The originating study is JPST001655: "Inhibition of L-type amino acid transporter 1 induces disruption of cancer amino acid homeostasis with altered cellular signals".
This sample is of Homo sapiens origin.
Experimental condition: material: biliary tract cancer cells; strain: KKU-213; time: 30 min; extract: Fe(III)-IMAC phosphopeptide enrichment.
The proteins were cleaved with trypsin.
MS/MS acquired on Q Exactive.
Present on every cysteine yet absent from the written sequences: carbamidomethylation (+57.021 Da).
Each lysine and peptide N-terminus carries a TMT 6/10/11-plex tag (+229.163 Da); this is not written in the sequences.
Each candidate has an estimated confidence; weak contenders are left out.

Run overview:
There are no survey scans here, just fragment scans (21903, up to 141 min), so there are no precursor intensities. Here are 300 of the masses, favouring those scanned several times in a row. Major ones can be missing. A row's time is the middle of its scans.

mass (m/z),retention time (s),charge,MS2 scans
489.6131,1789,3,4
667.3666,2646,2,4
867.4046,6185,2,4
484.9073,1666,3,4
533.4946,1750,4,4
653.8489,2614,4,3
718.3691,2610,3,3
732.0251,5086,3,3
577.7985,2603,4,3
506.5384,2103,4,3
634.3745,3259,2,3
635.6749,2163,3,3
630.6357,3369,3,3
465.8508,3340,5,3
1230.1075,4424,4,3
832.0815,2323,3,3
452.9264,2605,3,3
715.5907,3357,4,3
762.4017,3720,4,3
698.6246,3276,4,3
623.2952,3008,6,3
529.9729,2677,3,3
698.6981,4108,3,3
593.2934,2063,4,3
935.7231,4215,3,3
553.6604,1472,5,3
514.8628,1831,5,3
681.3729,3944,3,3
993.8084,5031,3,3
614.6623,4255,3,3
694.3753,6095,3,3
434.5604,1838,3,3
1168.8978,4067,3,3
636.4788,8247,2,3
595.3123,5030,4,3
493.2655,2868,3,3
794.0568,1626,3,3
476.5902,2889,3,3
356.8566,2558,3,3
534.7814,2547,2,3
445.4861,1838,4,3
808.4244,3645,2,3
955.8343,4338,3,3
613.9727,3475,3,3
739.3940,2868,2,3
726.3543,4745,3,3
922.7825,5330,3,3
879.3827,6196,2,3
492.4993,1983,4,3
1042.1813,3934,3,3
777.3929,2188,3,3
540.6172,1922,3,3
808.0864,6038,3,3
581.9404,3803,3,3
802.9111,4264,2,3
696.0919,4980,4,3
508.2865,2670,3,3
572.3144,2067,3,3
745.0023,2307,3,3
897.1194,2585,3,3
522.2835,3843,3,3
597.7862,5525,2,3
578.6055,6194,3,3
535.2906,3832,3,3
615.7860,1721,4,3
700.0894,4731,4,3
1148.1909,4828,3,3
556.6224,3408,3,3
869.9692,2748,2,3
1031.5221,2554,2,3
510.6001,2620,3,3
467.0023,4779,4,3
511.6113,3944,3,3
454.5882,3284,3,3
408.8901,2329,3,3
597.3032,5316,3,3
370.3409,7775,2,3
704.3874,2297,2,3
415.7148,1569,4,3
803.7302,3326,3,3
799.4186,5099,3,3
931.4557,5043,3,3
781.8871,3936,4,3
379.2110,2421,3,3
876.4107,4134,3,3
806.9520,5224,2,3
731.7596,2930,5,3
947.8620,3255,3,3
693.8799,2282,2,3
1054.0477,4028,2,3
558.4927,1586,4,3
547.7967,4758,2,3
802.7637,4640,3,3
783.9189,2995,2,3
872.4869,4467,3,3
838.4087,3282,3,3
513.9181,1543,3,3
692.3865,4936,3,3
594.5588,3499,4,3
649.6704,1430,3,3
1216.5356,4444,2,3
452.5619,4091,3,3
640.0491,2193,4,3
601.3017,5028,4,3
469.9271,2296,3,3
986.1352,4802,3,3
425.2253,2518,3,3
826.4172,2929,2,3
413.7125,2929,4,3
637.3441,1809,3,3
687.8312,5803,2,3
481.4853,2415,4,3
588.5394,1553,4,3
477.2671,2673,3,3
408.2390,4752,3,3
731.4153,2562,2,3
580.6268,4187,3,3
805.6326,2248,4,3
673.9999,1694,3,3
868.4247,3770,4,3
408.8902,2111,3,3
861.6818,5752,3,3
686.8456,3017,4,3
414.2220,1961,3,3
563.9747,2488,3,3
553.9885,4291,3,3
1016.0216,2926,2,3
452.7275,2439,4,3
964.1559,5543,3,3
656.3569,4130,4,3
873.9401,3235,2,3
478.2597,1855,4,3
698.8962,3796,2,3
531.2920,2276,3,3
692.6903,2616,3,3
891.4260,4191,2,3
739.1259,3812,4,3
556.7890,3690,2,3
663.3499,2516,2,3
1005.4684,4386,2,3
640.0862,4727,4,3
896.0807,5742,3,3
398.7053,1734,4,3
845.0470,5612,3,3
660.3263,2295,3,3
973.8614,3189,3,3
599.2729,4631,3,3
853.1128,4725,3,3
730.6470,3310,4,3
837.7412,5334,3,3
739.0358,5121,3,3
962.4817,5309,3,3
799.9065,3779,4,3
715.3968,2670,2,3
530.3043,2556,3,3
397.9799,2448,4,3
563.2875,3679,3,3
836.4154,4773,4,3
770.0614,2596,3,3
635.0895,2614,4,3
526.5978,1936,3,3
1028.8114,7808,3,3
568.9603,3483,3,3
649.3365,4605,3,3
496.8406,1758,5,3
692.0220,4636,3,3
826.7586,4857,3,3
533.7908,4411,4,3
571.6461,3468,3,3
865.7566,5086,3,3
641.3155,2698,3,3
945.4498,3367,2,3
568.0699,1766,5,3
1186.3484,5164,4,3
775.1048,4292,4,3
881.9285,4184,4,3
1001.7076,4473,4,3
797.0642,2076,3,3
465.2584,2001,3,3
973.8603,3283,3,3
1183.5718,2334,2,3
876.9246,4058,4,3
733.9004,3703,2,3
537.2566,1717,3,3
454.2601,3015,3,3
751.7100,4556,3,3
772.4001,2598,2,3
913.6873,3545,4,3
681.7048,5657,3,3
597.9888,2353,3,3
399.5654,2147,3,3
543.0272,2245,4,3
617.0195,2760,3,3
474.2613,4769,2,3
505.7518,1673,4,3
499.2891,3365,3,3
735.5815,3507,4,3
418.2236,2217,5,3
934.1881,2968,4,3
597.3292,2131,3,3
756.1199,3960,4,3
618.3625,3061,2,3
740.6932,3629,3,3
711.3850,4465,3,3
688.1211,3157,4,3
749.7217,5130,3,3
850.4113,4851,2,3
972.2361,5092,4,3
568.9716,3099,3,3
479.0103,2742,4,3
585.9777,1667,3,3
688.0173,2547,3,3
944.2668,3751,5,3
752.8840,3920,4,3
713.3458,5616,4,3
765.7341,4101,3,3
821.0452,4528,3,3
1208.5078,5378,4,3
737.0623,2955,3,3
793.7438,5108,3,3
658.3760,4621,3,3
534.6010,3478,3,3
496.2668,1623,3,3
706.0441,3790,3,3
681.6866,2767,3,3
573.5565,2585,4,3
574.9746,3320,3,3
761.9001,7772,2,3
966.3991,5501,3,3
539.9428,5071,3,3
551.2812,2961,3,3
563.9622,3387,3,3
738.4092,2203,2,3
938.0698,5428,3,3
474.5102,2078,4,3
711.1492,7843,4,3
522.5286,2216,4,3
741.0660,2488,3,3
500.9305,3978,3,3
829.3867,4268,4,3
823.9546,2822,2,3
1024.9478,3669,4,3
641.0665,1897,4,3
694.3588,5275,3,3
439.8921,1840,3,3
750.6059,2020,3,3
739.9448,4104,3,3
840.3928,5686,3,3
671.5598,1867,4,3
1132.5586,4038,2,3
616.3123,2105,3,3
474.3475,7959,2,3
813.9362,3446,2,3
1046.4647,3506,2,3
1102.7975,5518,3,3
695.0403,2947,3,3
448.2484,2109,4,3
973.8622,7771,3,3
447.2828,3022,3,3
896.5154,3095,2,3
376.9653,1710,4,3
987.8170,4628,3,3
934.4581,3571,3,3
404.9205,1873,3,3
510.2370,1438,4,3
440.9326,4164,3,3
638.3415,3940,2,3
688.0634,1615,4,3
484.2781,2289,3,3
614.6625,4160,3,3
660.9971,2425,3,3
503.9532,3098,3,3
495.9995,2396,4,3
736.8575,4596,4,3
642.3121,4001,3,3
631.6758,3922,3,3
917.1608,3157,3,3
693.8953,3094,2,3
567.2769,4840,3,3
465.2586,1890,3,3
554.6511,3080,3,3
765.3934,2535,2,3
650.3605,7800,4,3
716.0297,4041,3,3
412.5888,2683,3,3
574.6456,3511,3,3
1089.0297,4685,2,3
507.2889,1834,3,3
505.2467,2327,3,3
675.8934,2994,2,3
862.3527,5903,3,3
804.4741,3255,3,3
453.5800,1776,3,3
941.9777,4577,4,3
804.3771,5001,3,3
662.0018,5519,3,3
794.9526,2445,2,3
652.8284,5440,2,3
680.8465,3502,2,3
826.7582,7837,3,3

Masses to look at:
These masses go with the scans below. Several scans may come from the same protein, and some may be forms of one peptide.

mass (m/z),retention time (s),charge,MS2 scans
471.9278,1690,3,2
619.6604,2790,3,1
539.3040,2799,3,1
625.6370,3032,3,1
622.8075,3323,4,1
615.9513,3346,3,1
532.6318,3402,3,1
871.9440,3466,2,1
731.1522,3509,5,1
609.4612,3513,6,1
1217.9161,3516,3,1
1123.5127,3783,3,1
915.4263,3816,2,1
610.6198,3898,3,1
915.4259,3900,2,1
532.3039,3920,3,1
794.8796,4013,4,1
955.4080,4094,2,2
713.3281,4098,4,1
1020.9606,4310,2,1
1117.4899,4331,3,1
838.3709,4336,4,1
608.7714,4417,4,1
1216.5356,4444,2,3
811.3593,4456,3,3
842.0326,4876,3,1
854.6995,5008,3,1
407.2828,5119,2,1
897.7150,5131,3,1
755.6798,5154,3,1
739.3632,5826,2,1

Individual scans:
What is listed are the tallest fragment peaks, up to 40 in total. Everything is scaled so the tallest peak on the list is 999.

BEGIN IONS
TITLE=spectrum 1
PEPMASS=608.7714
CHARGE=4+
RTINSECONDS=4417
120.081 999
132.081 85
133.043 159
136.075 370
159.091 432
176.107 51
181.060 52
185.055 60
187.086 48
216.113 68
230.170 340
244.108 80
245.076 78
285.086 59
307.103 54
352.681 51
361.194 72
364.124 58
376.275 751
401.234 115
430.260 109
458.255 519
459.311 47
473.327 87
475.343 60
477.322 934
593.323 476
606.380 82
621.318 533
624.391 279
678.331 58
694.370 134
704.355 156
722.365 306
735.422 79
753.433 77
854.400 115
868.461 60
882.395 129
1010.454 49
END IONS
Peptide: GGGGYTCQSGS[Phospho]GWDEFTK (low) / GGGGYTCQS[Phospho]GSGWDEFTK (low)
Interpreted peaks under the best match: 120.081 imm. F, 133.043 imm. C(cam), 136.075 imm. Y, 159.091 imm. W, 216.113 int. GW-CO, 230.170 intact tag, 244.108 int. GW, 245.076 int. DE, 376.275 y1, 401.234 b3, 430.260 a4, 458.255 b4, 459.311 y2-H2O, 477.322 y2, 593.323 a5, 606.380 y3-H2O, 621.318 b5, 624.391 y3, 694.370 a6, 704.355 b6-H2O, 722.365 b6, 735.422 y4-H2O, 753.433 y4, 854.400 a7, 868.461 y5, 882.395 b7, 1010.454 b8

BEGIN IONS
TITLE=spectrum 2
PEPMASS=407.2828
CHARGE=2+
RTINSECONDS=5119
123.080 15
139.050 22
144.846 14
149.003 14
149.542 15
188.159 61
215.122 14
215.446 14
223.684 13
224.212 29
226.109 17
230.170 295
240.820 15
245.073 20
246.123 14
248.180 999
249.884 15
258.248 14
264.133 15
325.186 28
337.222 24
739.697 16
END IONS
Peptide: unknown

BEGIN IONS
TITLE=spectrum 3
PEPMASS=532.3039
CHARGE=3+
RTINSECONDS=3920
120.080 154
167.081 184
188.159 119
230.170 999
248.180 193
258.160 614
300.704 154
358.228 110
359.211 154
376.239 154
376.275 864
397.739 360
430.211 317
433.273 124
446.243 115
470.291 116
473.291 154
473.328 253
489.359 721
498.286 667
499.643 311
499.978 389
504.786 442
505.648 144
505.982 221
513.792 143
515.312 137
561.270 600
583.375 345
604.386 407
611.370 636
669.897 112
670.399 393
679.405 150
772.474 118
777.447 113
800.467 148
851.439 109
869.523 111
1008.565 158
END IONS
Peptide: ERLPS[Phospho]VDLK (high)
Interpreted peaks: 230.170 intact tag, 258.160 b2++, 359.211 b1, 376.275 y1, 397.739 b5-H3PO4++, 489.359 y2, 498.286 b2-NH3, 499.643 precursor-H3PO4+++, 499.978 precursor-H3PO4+++ isotope, 504.786 b7-H3PO4++, 515.312 b2, 604.386 y3, 611.370 b3-NH3, 772.474 y5-H3PO4, 869.523 y6-H3PO4, 1008.565 b7-H3PO4

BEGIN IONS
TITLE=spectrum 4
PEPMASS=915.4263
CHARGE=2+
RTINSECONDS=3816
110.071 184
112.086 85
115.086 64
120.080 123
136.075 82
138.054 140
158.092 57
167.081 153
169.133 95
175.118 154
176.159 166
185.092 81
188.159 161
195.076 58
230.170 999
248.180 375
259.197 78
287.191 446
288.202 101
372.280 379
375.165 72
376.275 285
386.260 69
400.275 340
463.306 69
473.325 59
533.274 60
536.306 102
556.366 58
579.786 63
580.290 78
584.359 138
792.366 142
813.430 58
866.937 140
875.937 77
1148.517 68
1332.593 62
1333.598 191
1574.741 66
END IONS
Peptide: GLPSPYNMSSAPGS[Phospho]R (very low) / GLPSPYNMS[Phospho]SAPGSR (very low) / GLPS[Phospho]PYNMSSAPGSR (very low) / GLPSPYNMSS[Phospho]APGSR (very low)
Interpreted peaks under the best match: 112.086 imm. R-NH3, 136.075 imm. Y, 158.092 y1-NH3, 175.118 y1, 230.170 intact tag, 259.197 a1, 287.191 b1, 372.280 a2, 375.165 int. PYN, 400.275 b2, 556.366 a4, 584.359 b4, 1148.517 y11-H3PO4, 1332.593 y13-H3PO4

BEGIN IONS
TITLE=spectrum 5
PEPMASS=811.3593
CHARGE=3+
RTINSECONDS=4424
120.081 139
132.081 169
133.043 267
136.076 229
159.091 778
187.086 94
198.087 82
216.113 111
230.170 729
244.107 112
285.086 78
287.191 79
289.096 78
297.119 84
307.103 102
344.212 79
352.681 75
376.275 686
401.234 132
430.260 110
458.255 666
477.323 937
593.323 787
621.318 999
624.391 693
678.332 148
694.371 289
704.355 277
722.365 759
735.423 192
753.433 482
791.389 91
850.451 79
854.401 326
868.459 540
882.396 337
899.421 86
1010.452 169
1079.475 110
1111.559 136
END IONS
Peptide: GGGGYTCQS[Phospho]GSGWDEFTK (low) / GGGGYTCQSGS[Phospho]GWDEFTK (low)
Interpreted peaks under the best match: 120.081 imm. F, 133.043 imm. C(cam), 136.076 imm. Y, 159.091 imm. W, 216.113 int. GW-CO, 230.170 intact tag, 244.107 int. GW, 287.191 b1, 289.096 int. CQ, 344.212 b2, 376.275 y1, 401.234 b3, 430.260 a4, 458.255 b4, 477.323 y2, 593.323 a5, 621.318 b5, 624.391 y3, 694.371 a6, 704.355 b6-H2O, 722.365 b6, 735.423 y4-H2O, 753.433 y4, 850.451 y5-H2O, 854.401 a7, 868.459 y5, 882.396 b7, 1010.452 b8, 1079.475 b9-H3PO4, 1111.559 y7

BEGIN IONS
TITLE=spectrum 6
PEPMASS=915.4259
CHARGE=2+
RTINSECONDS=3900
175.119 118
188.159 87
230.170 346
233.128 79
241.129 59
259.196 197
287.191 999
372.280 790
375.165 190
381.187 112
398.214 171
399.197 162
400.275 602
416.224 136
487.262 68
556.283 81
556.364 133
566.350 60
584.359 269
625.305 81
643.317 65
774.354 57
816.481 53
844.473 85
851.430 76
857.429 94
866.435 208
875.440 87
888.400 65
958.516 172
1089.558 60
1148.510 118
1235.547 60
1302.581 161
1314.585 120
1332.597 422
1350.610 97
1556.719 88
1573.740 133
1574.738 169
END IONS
Peptide: GLPSPYNMSS[Phospho]APGSR (fairly high)
Interpreted peaks: 175.119 y1, 230.170 intact tag, 259.196 a1, 287.191 b1, 372.280 a2, 375.165 int. PYN, 398.214 y4-H2O, 399.197 y4-NH3, 400.275 b2, 416.224 y4, 487.262 y5, 556.283 y6-H3PO4, 556.364 a4, 566.350 b4-H2O, 584.359 b4, 643.317 y7-H3PO4, 774.354 y8-H3PO4, 816.481 a6, 844.473 b6, 866.435 precursor-H3PO4++, 888.400 y9-H3PO4, 958.516 b7, 1089.558 b8, 1148.510 y11-H3PO4, 1235.547 y12-H3PO4, 1332.597 y13-H3PO4

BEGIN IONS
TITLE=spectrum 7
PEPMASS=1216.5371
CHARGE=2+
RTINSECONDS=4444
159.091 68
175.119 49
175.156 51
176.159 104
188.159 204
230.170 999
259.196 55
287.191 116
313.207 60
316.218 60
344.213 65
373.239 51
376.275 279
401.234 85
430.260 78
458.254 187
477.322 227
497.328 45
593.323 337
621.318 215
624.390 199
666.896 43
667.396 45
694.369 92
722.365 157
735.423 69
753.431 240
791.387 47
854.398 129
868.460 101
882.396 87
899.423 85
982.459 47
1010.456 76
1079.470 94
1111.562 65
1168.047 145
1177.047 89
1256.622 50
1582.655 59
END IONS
Peptide: GGGGYTCQS[Phospho]GSGWDEFTK (low) / GGGGYTCQSGS[Phospho]GWDEFTK (very low)
Interpreted peaks under the best match: 159.091 imm. W, 230.170 intact tag, 259.196 a1, 287.191 b1, 316.218 a2, 344.213 b2, 373.239 a3, 376.275 y1, 401.234 b3, 430.260 a4, 458.254 b4, 477.322 y2, 593.323 a5, 621.318 b5, 624.390 y3, 694.369 a6, 722.365 b6, 735.423 y4-H2O, 753.431 y4, 854.398 a7, 868.460 y5, 882.396 b7, 982.459 a8, 1010.456 b8, 1079.470 b9-H3PO4, 1111.562 y7

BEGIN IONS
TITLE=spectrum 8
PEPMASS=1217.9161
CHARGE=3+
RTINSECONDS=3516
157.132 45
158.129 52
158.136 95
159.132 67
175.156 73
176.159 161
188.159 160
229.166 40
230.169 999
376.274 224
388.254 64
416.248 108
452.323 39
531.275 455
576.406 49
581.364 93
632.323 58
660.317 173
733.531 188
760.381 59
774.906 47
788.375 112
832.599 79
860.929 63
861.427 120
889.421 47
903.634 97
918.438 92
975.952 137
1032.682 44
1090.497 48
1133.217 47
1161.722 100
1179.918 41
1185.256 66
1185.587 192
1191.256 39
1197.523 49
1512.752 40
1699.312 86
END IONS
Peptide: WDEQTSNTKGDDDEES[Phospho]DEEAVKK (high)
Interpreted peaks: 230.169 intact tag, 376.274 y1, 388.254 a1, 416.248 b1, 452.323 y4++, 531.275 b2, 581.364 y6++, 632.323 a3, 660.317 b3, 733.531 y2, 760.381 a4, 774.906 b9++, 788.375 b4, 832.599 y3, 860.929 b11++, 861.427 a5, 889.421 b5, 903.634 y4, 918.438 b12++, 975.952 b13++, 1032.682 y5, 1090.497 b7, 1161.722 y6, 1185.256 precursor-H3PO4+++, 1185.587 precursor-H3PO4+++ isotope

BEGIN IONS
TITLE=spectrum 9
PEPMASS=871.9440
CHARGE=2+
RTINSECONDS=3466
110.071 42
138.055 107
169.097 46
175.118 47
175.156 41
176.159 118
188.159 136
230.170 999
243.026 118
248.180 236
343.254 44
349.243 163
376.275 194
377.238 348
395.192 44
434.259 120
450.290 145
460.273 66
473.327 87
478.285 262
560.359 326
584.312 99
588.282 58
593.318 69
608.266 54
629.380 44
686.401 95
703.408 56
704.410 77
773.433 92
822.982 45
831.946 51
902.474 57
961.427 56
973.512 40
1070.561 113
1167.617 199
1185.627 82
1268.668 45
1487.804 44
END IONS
Peptide: FTPPAESGS[Phospho]PSK (fairly high) / FTPPAES[Phospho]GSPSK (very low)
Interpreted peaks under the best match: 169.097 int. PA, 230.170 intact tag, 349.243 a1, 376.275 y1, 377.238 b1, 395.192 int. PPAE, 450.290 a2, 460.273 b2-H2O, 478.285 b2, 560.359 y3, 584.312 y10-H3PO4++, 629.380 y4-H3PO4, 686.401 y5-H3PO4, 773.433 y6-H3PO4, 902.474 y7-H3PO4, 973.512 y8-H3PO4, 1070.561 y9-H3PO4, 1167.617 y10-H3PO4, 1268.668 y11-H3PO4

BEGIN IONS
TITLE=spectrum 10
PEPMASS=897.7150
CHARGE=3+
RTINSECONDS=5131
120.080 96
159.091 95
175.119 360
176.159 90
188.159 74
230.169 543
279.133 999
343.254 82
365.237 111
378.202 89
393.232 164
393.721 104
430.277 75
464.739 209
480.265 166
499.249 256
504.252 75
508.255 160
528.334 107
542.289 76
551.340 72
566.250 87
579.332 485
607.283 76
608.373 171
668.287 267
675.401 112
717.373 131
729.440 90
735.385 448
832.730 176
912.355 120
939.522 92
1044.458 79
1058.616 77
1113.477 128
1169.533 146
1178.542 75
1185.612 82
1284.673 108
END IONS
Peptide: YCDEDS[Phospho]DS[Phospho]DKEWIAALR (fairly high)
Interpreted peaks: 159.091 imm. W, 175.119 y1, 230.169 intact tag, 365.237 a1, 393.232 b1, 430.277 y4, 608.373 y8++, 668.287 b3, 729.440 y6, 912.355 b5

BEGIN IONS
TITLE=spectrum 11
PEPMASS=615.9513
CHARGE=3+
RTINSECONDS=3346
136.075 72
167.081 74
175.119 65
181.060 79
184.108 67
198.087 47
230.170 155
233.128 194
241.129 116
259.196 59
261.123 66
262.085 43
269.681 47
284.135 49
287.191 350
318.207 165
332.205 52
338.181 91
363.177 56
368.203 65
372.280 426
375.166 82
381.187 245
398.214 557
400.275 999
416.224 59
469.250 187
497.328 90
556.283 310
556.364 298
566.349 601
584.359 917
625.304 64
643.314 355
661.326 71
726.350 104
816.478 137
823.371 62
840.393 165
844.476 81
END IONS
Relative to scan 6, this peptide measures about 15.99 Da heavier. Recurring here: that scan's b1, b2, b4, b6 and y1.
Peptide: GLPSPYNM[Oxidation]SSAPGS[Phospho]R (fairly high)
Interpreted peaks: 136.075 imm. Y, 175.119 y1, 230.170 intact tag, 233.128 int. PY-CO, 259.196 a1, 261.123 int. PY, 262.085 int. NM[Oxidation], 287.191 b1, 372.280 a2, 375.166 int. PYN, 398.214 y4-H3PO4, 400.275 b2, 469.250 y5-H3PO4, 497.328 b3, 556.283 y6-H3PO4, 556.364 a4, 566.349 b4-H2O, 584.359 b4, 643.314 y7-H3PO4, 816.478 a6, 844.476 b6

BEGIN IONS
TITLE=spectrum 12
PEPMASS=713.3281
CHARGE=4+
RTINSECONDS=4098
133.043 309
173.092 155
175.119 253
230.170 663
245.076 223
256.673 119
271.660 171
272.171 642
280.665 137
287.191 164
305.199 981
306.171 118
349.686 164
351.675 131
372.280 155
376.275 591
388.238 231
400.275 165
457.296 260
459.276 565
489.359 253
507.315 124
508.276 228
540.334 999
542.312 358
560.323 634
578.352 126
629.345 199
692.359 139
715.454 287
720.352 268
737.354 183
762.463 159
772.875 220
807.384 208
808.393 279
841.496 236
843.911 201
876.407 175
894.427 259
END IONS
Peptide: ASATCSSATAAASSGLEEWTSRS[Phospho]PR (medium) / ASATCSSATAAASSGLEEWTS[Phospho]RSPR (very low)
Interpreted peaks under the best match: 133.043 imm. C(cam), 175.119 y1, 230.170 intact tag, 272.171 y2, 388.238 b2, 459.276 b3, 542.312 b4-H2O, 560.323 b4, 692.359 a5, 720.352 b5, 737.354 y13-H3PO4++, 772.875 y14-H3PO4++, 807.384 b6, 808.393 y15-H3PO4++, 843.911 y16-H3PO4++, 876.407 b7-H2O

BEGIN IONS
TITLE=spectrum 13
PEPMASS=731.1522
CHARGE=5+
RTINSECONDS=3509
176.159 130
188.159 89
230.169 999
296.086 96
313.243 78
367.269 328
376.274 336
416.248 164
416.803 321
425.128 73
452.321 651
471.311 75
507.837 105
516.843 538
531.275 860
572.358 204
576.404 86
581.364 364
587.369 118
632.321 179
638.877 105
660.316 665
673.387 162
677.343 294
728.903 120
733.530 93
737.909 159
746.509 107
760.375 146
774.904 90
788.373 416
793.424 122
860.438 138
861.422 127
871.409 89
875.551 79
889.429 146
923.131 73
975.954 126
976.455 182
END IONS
The same neutral mass as scan 8, at another charge and at about the same time. Recurring here: scan 8's b4, b5, b9++, b13++, y1, y2, y4++ and y6++.
Peptide: WDEQTSNTKGDDDEES[Phospho]DEEAVKK (high)
Interpreted peaks: 230.169 intact tag, 367.269 y2++, 376.274 y1, 416.248 b1, 416.803 y3++, 452.321 y4++, 507.837 y5-H2O++, 516.843 y5++, 531.275 b2, 572.358 y6-H2O++, 581.364 y6++, 632.321 a3, 638.877 y7++, 660.316 b3, 673.387 y8-H3PO4++, 733.530 y2, 737.909 y9-H3PO4++, 760.375 a4, 774.904 b9++, 788.373 b4, 861.422 a5, 871.409 b5-H2O, 889.429 b5, 975.954 b13++, 976.455 b6

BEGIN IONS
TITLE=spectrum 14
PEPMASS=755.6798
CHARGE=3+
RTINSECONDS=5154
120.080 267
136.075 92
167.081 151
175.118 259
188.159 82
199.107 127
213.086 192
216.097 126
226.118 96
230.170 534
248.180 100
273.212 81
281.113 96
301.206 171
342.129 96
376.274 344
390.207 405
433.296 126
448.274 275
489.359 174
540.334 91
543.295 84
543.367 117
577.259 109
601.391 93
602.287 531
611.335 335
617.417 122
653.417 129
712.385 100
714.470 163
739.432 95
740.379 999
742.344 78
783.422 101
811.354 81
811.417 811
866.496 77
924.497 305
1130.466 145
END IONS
Peptide: AFYEALIGDESS[Phospho]APDSQR (medium) / AFYEALIGDES[Phospho]SAPDSQR (very low)
Interpreted peaks under the best match: 120.080 imm. F, 136.075 imm. Y, 175.118 y1, 213.086 int. PD, 216.097 int. SQ, 230.170 intact tag, 273.212 a1, 301.206 b1, 390.207 y3, 448.274 b2, 602.287 y5, 611.335 b3, 712.385 a4, 740.379 b4, 742.344 y7-H3PO4, 783.422 a5, 811.417 b5, 924.497 b6, 1130.466 y11-H3PO4

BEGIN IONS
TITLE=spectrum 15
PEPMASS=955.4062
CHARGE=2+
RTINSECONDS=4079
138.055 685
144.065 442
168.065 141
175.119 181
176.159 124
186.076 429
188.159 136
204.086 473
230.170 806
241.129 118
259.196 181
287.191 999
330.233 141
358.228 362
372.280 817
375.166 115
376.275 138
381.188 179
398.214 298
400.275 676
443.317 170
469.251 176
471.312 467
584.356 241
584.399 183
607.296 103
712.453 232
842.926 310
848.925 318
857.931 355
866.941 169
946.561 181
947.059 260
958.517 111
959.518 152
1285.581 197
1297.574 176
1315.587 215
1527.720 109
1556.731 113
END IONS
Against scan 6, the neutral mass is about 79.96 Da heavier. Recurring here: scan 6's b1, b2, b4, b7 and y1.
Peptide: GLPSPYNMSS[Phospho]APGS[Phospho]R (low) / GLPSPYNMS[Phospho]SAPGS[Phospho]R (low)
Interpreted peaks under the best match: 175.119 y1, 230.170 intact tag, 259.196 a1, 287.191 b1, 372.280 a2, 375.166 int. PYN, 398.214 y4-H3PO4, 400.275 b2, 469.251 y5-H3PO4, 584.356 b4, 958.517 b7

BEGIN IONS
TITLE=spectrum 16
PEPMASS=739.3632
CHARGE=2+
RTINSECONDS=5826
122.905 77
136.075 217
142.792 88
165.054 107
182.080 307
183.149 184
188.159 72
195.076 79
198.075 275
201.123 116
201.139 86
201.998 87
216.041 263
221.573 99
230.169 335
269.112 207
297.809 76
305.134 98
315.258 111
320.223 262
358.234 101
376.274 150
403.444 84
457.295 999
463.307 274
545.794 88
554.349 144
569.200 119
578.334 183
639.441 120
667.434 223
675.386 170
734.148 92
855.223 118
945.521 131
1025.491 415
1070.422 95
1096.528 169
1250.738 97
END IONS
Peptide: INPIY[Phospho]DALSY (high)
Interpreted peaks: 136.075 imm. Y, 182.080 y1, 201.123 int. LS, 216.041 imm. Y(ph), 230.169 intact tag, 269.112 y2, 315.258 a1, 457.295 b2, 554.349 b3, 569.200 int. PIY[Phospho]D, 639.441 a4, 667.434 b4, 1025.491 b6, 1096.528 b7

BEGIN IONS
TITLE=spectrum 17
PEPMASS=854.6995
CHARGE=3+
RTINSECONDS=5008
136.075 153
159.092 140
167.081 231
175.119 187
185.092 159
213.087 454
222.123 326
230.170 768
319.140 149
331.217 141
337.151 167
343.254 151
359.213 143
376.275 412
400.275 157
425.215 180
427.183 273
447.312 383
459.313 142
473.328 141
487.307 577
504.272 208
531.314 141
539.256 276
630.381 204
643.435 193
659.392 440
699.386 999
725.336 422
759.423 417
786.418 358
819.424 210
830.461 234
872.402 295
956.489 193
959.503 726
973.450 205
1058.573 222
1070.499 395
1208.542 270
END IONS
Peptide: LGSPDSTS[Phospho]PSSS[Phospho]PTFWNYSR (low) / LGSPDSTS[Phospho]PSS[Phospho]SPTFWNYSR (very low) / LGSPDST[Phospho]SPSSS[Phospho]PTFWNYSR (very low) / LGSPDSTS[Phospho]PS[Phospho]SSPTFWNYSR (very low)
Interpreted peaks under the best match: 136.075 imm. Y, 159.092 imm. W, 167.081 int. SP-H2O, 175.119 y1, 185.092 int. SP, 213.087 int. PD, 230.170 intact tag, 343.254 b1, 400.275 b2, 425.215 y3, 459.313 a3, 487.307 b3, 539.256 y4, 699.386 b5, 725.336 y5, 786.418 b6, 872.402 y6, 956.489 b8-H3PO4, 973.450 y7, 1070.499 y8

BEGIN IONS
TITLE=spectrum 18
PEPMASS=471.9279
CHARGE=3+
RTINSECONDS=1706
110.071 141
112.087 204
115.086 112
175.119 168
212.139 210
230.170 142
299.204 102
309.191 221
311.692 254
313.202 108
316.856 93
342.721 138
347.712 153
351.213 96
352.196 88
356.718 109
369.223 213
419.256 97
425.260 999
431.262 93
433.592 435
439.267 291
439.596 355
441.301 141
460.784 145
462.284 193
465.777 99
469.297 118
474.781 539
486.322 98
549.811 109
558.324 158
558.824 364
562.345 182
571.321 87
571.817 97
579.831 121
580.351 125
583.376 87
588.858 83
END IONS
Peptide: no confident match

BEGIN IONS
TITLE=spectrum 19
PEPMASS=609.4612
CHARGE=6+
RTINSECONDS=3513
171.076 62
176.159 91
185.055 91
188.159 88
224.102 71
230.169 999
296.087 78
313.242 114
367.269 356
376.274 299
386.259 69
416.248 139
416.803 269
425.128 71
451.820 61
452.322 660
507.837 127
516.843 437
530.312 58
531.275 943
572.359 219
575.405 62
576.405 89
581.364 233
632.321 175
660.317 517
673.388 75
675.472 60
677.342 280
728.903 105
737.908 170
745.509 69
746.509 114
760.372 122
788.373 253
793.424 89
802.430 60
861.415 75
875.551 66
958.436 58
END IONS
Same neutral mass as scan 13, at another charge and at about the same time. Shared peaks include that scan's b3, b4, y1, y2++, y3++, y4++, y5++ and y6++.
Peptide: WDEQTSNTKGDDDEES[Phospho]DEEAVKK (high)
Interpreted peaks: 230.169 intact tag, 367.269 y2++, 376.274 y1, 416.248 b1, 416.803 y3++, 452.322 y4++, 507.837 y5-H2O++, 516.843 y5++, 530.312 int. KGD, 531.275 b2, 572.359 y6-H2O++, 581.364 y6++, 632.321 a3, 660.317 b3, 673.388 y8-H3PO4++, 737.908 y9-H3PO4++, 788.373 b4, 802.430 y10-H3PO4++, 958.436 b6-H2O

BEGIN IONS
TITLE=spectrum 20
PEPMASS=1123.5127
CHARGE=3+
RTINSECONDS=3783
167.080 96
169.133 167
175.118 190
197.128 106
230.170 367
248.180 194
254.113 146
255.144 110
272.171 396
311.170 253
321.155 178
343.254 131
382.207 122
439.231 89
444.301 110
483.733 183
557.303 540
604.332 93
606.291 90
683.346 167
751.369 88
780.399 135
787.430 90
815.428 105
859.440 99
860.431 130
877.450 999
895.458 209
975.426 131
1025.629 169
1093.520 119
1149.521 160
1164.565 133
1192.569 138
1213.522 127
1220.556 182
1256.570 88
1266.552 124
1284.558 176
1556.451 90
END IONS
Peptide: LTCM[Oxidation]QSCSAPVNAGPSSLASEPPGS[Phospho]PSTPR (fairly high)
Interpreted peaks: 169.133 int. PV-CO, 175.118 y1, 197.128 int. PV, 230.170 intact tag, 255.144 y2-NH3, 272.171 y2, 311.170 int. PVN, 343.254 b1, 382.207 int. APVN, 439.231 y9-H3PO4++, 444.301 b2, 557.303 y5, 604.332 b3, 683.346 y7-H3PO4, 751.369 b4, 780.399 y8-H3PO4, 815.428 b5-CH4SO, 877.450 y9-H3PO4, 975.426 y9, 1093.520 y11-H3PO4, 1149.521 b8-CH4SO, 1164.565 y12-H3PO4, 1213.522 b8, 1220.556 b9-CH4SO, 1266.552 b9-H2O, 1284.558 b9

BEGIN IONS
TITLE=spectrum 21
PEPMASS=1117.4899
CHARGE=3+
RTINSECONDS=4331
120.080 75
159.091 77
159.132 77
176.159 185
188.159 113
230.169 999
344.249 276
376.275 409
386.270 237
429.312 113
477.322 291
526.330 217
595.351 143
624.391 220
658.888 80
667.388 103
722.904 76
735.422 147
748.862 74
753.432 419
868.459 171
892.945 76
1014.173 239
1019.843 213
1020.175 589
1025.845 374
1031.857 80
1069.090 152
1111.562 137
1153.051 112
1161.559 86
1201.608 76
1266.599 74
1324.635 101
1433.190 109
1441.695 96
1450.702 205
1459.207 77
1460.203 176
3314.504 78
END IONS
Peptide: RAS[Phospho]SKGGGGY[Phospho]TCQSGS[Phospho]GWDEFTK (very low) / RAS[Phospho]S[Phospho]KGGGGYTCQSGS[Phospho]GWDEFTK (very low) / RAS[Phospho]SKGGGGY[Phospho]TCQS[Phospho]GSGWDEFTK (very low) / RAS[Phospho]SKGGGGYT[Phospho]CQSGS[Phospho]GWDEFTK (very low)
Interpreted peaks under the best match: 120.080 imm. F, 159.091 imm. W, 230.169 intact tag, 376.275 y1, 386.270 b1, 429.312 a2, 477.322 y2, 526.330 b3-H3PO4, 624.391 y3, 735.422 y4-H2O, 753.432 y4, 868.459 y5, 1111.562 y7, 1324.635 y10-H3PO4

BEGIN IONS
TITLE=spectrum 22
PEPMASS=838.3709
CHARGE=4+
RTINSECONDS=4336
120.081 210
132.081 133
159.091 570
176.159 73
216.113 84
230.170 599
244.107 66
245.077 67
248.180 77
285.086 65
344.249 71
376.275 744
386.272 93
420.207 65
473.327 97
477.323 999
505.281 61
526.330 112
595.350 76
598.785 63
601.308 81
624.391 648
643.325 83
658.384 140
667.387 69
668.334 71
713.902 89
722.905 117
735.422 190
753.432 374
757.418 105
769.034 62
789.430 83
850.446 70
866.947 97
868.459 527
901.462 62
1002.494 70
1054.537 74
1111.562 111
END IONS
Peptide: RAS[Phospho]S[Phospho]KGGGGYTCQS[Phospho]GSGWDEFTK (very low) / RAS[Phospho]SKGGGGY[Phospho]TCQS[Phospho]GSGWDEFTK (very low) / RAS[Phospho]S[Phospho]KGGGGYT[Phospho]CQSGSGWDEFTK (very low) / RAS[Phospho]S[Phospho]KGGGGYTCQSGS[Phospho]GWDEFTK (very low)
Interpreted peaks under the best match: 120.081 imm. F, 159.091 imm. W, 216.113 int. GW-CO, 230.170 intact tag, 244.107 int. GW, 245.077 int. DE, 376.275 y1, 386.272 b1, 477.323 y2, 526.330 b3-H3PO4, 624.391 y3, 735.422 y4-H2O, 753.432 y4, 850.446 y5-H2O, 868.459 y5, 1054.537 y6, 1111.562 y7

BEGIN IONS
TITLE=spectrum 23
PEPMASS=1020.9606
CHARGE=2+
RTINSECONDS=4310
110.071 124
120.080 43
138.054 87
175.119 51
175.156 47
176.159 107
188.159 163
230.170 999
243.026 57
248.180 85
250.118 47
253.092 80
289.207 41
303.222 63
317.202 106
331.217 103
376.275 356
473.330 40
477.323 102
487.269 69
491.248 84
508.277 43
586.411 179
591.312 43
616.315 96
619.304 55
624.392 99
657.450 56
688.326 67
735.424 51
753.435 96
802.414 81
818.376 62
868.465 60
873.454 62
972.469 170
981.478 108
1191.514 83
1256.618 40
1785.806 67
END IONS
Peptide: TCQS[Phospho]GSGWDEFTK (medium) / TCQSGS[Phospho]GWDEFTK (very low)
Interpreted peaks under the best match: 120.080 imm. F, 230.170 intact tag, 303.222 a1, 331.217 b1, 376.275 y1, 477.323 y2, 491.248 b2, 591.312 a3, 619.304 b3, 624.392 y3, 688.326 b4-H3PO4, 735.424 y4-H2O, 753.435 y4, 868.465 y5

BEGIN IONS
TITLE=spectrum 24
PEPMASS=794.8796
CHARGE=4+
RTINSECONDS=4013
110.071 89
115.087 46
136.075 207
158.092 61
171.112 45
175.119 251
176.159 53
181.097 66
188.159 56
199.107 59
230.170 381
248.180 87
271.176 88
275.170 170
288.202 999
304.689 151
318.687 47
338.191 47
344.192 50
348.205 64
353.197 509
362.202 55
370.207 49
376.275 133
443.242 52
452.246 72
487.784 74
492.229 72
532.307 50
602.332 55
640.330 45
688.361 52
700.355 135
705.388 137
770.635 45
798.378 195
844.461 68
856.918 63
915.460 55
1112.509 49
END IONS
Peptide: YRSS[Phospho]PTVYNSPTDKEDYMTDLR (fairly high)
Interpreted peaks: 136.075 imm. Y, 158.092 y1-NH3, 171.112 int. PT-CO, 175.119 y1, 181.097 int. PT-H2O, 199.107 int. PT, 230.170 intact tag, 271.176 y2-NH3, 275.170 b2++, 288.202 y2, 318.687 b3++, 353.197 b4-H3PO4++, 452.246 b6-H3PO4++, 492.229 b6-H2O++, 532.307 b2-NH3, 602.332 int. DKE, 640.330 b9-H3PO4++, 700.355 y9++, 705.388 b4-H3PO4, 798.378 y6, 856.918 y12++, 915.460 int. PTDKED

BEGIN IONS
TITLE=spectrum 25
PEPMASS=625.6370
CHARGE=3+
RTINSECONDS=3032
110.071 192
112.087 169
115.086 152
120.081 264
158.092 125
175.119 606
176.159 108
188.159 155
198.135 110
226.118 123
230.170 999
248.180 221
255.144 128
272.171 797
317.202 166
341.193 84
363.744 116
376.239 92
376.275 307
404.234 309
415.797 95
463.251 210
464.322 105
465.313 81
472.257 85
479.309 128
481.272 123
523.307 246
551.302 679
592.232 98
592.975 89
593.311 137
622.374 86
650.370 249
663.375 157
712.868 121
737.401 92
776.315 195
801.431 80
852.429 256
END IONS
Peptide: SSFVSDNSLNRS[Phospho]PR (fairly high)
Interpreted peaks: 112.087 imm. R-NH3, 120.081 imm. F, 158.092 y1-NH3, 175.119 y1, 230.170 intact tag, 255.144 y2-NH3, 272.171 y2, 317.202 b1, 341.193 y3-H3PO4, 376.239 a2, 404.234 b2, 463.251 y8-H3PO4++, 523.307 a3, 551.302 b3, 592.975 precursor-H3PO4+++, 593.311 precursor-H3PO4+++ isotope, 622.374 a4, 650.370 b4, 737.401 b5, 852.429 b6

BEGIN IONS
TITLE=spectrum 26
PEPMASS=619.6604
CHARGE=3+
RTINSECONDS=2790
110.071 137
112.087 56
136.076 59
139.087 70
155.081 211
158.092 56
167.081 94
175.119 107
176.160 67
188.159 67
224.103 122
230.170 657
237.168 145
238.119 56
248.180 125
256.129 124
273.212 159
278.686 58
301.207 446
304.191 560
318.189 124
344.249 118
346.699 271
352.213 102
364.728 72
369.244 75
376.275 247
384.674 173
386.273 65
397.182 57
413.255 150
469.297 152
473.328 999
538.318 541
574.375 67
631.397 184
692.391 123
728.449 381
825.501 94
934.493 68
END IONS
Peptide: APAS[Phospho]PGAGNPPGTPK (high)
Interpreted peaks: 155.081 int. PG, 230.170 intact tag, 237.168 y2++, 238.119 int. PGT-H2O, 256.129 int. PGT, 273.212 a1, 278.686 y3-H2O++, 301.207 b1, 364.728 y5++, 376.275 y1, 397.182 int. PGAGN, 413.255 y6++, 469.297 b3, 473.328 y2, 538.318 b4-H3PO4, 574.375 y3, 631.397 y4, 692.391 b6-H3PO4, 728.449 y5, 825.501 y6, 934.493 b9-H3PO4

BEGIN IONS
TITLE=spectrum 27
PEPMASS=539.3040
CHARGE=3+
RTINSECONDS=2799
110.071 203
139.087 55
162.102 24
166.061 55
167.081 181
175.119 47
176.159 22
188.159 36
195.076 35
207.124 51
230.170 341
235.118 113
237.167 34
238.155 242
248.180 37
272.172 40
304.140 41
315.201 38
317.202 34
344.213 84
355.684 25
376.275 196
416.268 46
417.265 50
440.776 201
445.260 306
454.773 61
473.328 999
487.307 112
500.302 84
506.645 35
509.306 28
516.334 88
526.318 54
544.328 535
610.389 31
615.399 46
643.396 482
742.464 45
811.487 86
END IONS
Peptide: NTVVVS[Phospho]PHPK (high)
Interpreted peaks: 110.071 imm. H, 207.124 int. PH-CO, 230.170 intact tag, 235.118 int. PH, 237.167 y2++, 344.213 b1, 376.275 y1, 417.265 a2, 445.260 b2, 473.328 y2, 506.645 precursor-H3PO4+++, 516.334 a3, 526.318 b3-H2O, 544.328 b3, 610.389 y3, 615.399 a4, 643.396 b4, 742.464 b5, 811.487 b6-H3PO4

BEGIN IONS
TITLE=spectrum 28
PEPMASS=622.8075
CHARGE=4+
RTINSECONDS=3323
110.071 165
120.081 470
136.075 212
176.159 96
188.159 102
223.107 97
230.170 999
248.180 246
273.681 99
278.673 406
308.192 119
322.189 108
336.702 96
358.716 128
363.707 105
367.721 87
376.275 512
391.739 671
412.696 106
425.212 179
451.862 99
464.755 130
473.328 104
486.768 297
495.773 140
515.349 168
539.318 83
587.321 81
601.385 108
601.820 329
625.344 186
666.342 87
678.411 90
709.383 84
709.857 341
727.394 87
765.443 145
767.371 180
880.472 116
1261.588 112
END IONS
Peptide: RTS[Phospho]STLDSEGTFNSYRK at M+1 (very low) / RTSSTLDSEGT[Phospho]FN[Deamidated]SYRK (very low)
Interpreted peaks under the best match: 120.081 imm. F, 136.075 imm. Y, 230.170 intact tag, 278.673 b3-H3PO4++, 322.189 b4-H3PO4++, 376.275 y1, 391.739 y4++, 412.696 b5-H2O++, 486.768 b7-H3PO4++, 515.349 y2-NH3, 678.411 y3-NH3, 765.443 y4-NH3

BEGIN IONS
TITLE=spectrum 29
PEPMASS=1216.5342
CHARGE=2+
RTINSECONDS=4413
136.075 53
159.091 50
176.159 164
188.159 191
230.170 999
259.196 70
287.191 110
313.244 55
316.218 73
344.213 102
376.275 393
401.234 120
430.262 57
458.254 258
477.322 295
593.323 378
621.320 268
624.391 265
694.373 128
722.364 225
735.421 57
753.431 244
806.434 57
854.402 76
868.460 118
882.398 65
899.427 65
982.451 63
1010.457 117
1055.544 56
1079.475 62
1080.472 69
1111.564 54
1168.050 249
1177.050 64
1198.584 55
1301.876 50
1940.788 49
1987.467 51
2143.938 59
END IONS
Peptide: GGGGYTCQS[Phospho]GSGWDEFTK (fairly high) / GGGGYTCQSGS[Phospho]GWDEFTK (very low)
Interpreted peaks under the best match: 136.075 imm. Y, 159.091 imm. W, 230.170 intact tag, 259.196 a1, 287.191 b1, 316.218 a2, 344.213 b2, 376.275 y1, 401.234 b3, 430.262 a4, 458.254 b4, 477.322 y2, 593.323 a5, 621.320 b5, 624.391 y3, 694.373 a6, 722.364 b6, 735.421 y4-H2O, 753.431 y4, 854.402 a7, 868.460 y5, 882.398 b7, 1010.457 b8, 1079.475 b9-H3PO4, 1080.472 b9-H3PO4 isotope, 1111.564 y7, 1198.584 y8

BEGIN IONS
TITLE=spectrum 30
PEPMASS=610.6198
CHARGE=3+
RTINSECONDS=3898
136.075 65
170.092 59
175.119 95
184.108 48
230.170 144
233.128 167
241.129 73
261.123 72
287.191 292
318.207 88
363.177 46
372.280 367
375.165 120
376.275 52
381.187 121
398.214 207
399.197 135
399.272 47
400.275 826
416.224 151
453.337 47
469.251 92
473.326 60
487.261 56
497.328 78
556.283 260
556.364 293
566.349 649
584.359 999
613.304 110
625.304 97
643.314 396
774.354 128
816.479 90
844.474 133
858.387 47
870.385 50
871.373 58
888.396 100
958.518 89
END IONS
Same neutral mass as scan 6, in a different charge state and at about the same time. Recurring here: scan 6's b1, b2, b4, b6, b7, y1, y4 and y5.
Peptide: GLPSPYNMSS[Phospho]APGSR (fairly high)
Interpreted peaks: 136.075 imm. Y, 175.119 y1, 230.170 intact tag, 233.128 int. PY-CO, 261.123 int. PY, 287.191 b1, 372.280 a2, 375.165 int. PYN, 398.214 y4-H2O, 399.197 y4-NH3, 400.275 b2, 416.224 y4, 469.251 y5-H2O, 487.261 y5, 497.328 b3, 556.283 y6-H3PO4, 556.364 a4, 566.349 b4-H2O, 584.359 b4, 643.314 y7-H3PO4, 774.354 y8-H3PO4, 816.479 a6, 844.474 b6, 888.396 y9-H3PO4, 958.518 b7

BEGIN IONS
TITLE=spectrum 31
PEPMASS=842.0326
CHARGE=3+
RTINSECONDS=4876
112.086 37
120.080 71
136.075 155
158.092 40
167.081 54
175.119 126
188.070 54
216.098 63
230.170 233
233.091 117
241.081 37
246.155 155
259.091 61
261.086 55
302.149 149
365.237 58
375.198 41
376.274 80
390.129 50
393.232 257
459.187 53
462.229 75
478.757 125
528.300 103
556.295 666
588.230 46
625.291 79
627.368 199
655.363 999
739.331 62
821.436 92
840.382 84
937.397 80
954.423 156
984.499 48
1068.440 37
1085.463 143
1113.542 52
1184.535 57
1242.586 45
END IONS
Peptide: YYVPS[Phospho]YEEVMNTNYSEAR (high)
Interpreted peaks: 112.086 imm. R-NH3, 136.075 imm. Y, 158.092 y1-NH3, 175.119 y1, 216.098 int. NT, 230.170 intact tag, 241.081 int. EE-H2O, 246.155 y2, 259.091 int. EE, 365.237 a1, 375.198 y3, 393.232 b1, 462.229 y4, 528.300 a2, 556.295 b2, 625.291 y5, 627.368 a3, 655.363 b3, 739.331 y6, 821.436 b5-H3PO4, 840.382 y7, 937.397 y8-NH3, 954.423 y8, 984.499 b6-H3PO4, 1068.440 y9-NH3, 1085.463 y9, 1113.542 b7-H3PO4, 1184.535 y10, 1242.586 b8-H3PO4

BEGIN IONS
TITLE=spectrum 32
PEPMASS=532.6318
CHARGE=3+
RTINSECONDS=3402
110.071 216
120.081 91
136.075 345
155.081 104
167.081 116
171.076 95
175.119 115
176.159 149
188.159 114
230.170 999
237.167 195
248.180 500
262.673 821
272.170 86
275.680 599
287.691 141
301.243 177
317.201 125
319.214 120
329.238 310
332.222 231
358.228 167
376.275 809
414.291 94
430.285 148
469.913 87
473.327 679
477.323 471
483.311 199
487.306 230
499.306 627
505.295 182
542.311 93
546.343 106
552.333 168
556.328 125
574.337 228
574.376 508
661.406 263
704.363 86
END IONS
Peptide: VTS[Phospho]PLQSPTK (high)
Interpreted peaks: 230.170 intact tag, 287.691 y3++, 301.243 a1, 329.238 b1, 376.275 y1, 430.285 b2, 477.323 y2, 499.306 b3-H3PO4, 574.376 y3, 661.406 y4

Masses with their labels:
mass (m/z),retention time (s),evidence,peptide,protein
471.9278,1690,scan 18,not assigned,-
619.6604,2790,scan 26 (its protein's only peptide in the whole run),APAS[Phospho]PGAGNPPGTPK,ZNF608 (rests on one peptide)
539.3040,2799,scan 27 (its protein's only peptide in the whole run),NTVVVS[Phospho]PHPK,MCM9 (rests on one peptide)
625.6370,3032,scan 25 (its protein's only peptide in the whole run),SSFVSDNSLNRS[Phospho]PR,ANKRD12 (rests on one peptide)
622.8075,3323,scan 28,RTS[Phospho]STLDSEGTFNSYRK at M+1 (only a guess),"TBC1D5, if the peptide is right"
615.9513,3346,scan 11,GLPSPYNM[Oxidation]SSAPGS[Phospho]R,DSP
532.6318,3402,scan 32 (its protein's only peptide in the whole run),VTS[Phospho]PLQSPTK,PLEKHA7 (rests on one peptide)
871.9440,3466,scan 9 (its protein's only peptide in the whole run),FTPPAESGS[Phospho]PSK (site uncertain),RAPH1 (rests on one peptide)
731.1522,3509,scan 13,WDEQTSNTKGDDDEES[Phospho]DEEAVKK,PRPF3
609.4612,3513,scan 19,WDEQTSNTKGDDDEES[Phospho]DEEAVKK,PRPF3
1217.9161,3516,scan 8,WDEQTSNTKGDDDEES[Phospho]DEEAVKK,PRPF3
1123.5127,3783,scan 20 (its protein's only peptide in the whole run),LTCM[Oxidation]QSCSAPVNAGPSSLASEPPGS[Phospho]PSTPR,TONSL (rests on one peptide)
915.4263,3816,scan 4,GLPSPYNMSSAPGS[Phospho]R (site uncertain),DSP
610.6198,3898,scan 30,GLPSPYNMSS[Phospho]APGSR,DSP
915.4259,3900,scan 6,GLPSPYNMSS[Phospho]APGSR,DSP
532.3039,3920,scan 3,ERLPS[Phospho]VDLK,SLC20A1
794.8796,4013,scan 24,YRSS[Phospho]PTVYNSPTDKEDYMTDLR,TMEM209
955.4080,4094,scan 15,GLPSPYNMSS[Phospho]APGS[Phospho]R (site uncertain),DSP
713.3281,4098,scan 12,ASATCSSATAAASSGLEEWTSRS[Phospho]PR (site uncertain),OTUD5
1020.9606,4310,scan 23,TCQS[Phospho]GSGWDEFTK (site uncertain),DSP
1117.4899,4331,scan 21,RAS[Phospho]SKGGGGY[Phospho]TCQSGS[Phospho]GWDEFTK (only a guess),"DSP, if the peptide is right"
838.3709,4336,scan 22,RAS[Phospho]S[Phospho]KGGGGYTCQS[Phospho]GSGWDEFTK (only a guess),"DSP, if the peptide is right"
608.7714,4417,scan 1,GGGGYTCQSGS[Phospho]GWDEFTK (site uncertain),DSP
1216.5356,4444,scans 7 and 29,GGGGYTCQS[Phospho]GSGWDEFTK (site uncertain),DSP
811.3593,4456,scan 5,GGGGYTCQS[Phospho]GSGWDEFTK (site uncertain),DSP
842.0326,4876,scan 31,YYVPS[Phospho]YEEVMNTNYSEAR,TMEM51
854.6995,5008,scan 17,LGSPDSTS[Phospho]PSSS[Phospho]PTFWNYSR (site uncertain),TMEM209
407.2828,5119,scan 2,not assigned,-
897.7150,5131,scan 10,YCDEDS[Phospho]DS[Phospho]DKEWIAALR,PJA1
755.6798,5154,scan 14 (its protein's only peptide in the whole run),AFYEALIGDESS[Phospho]APDSQR (site uncertain),GPANK1 (rests on one peptide)
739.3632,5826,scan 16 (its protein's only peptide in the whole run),INPIY[Phospho]DALSY,NECTIN2 (rests on one peptide)

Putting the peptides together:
- Scans 1, 4, 5, 6, 7, 11, 15, 23, 29 and 30: 3 peptides of Desmoplakin (DSP, P15924). These scans cover residues 168-185 and 2812-2826 of its 2871 residues. Scans 21 and 22 may belong here too.
- Scans 17 and 24: 2 peptides of Transmembrane protein 209 (TMEM209, Q96SK2). These scans cover residues 219-240 and 258-277 of its 561 residues.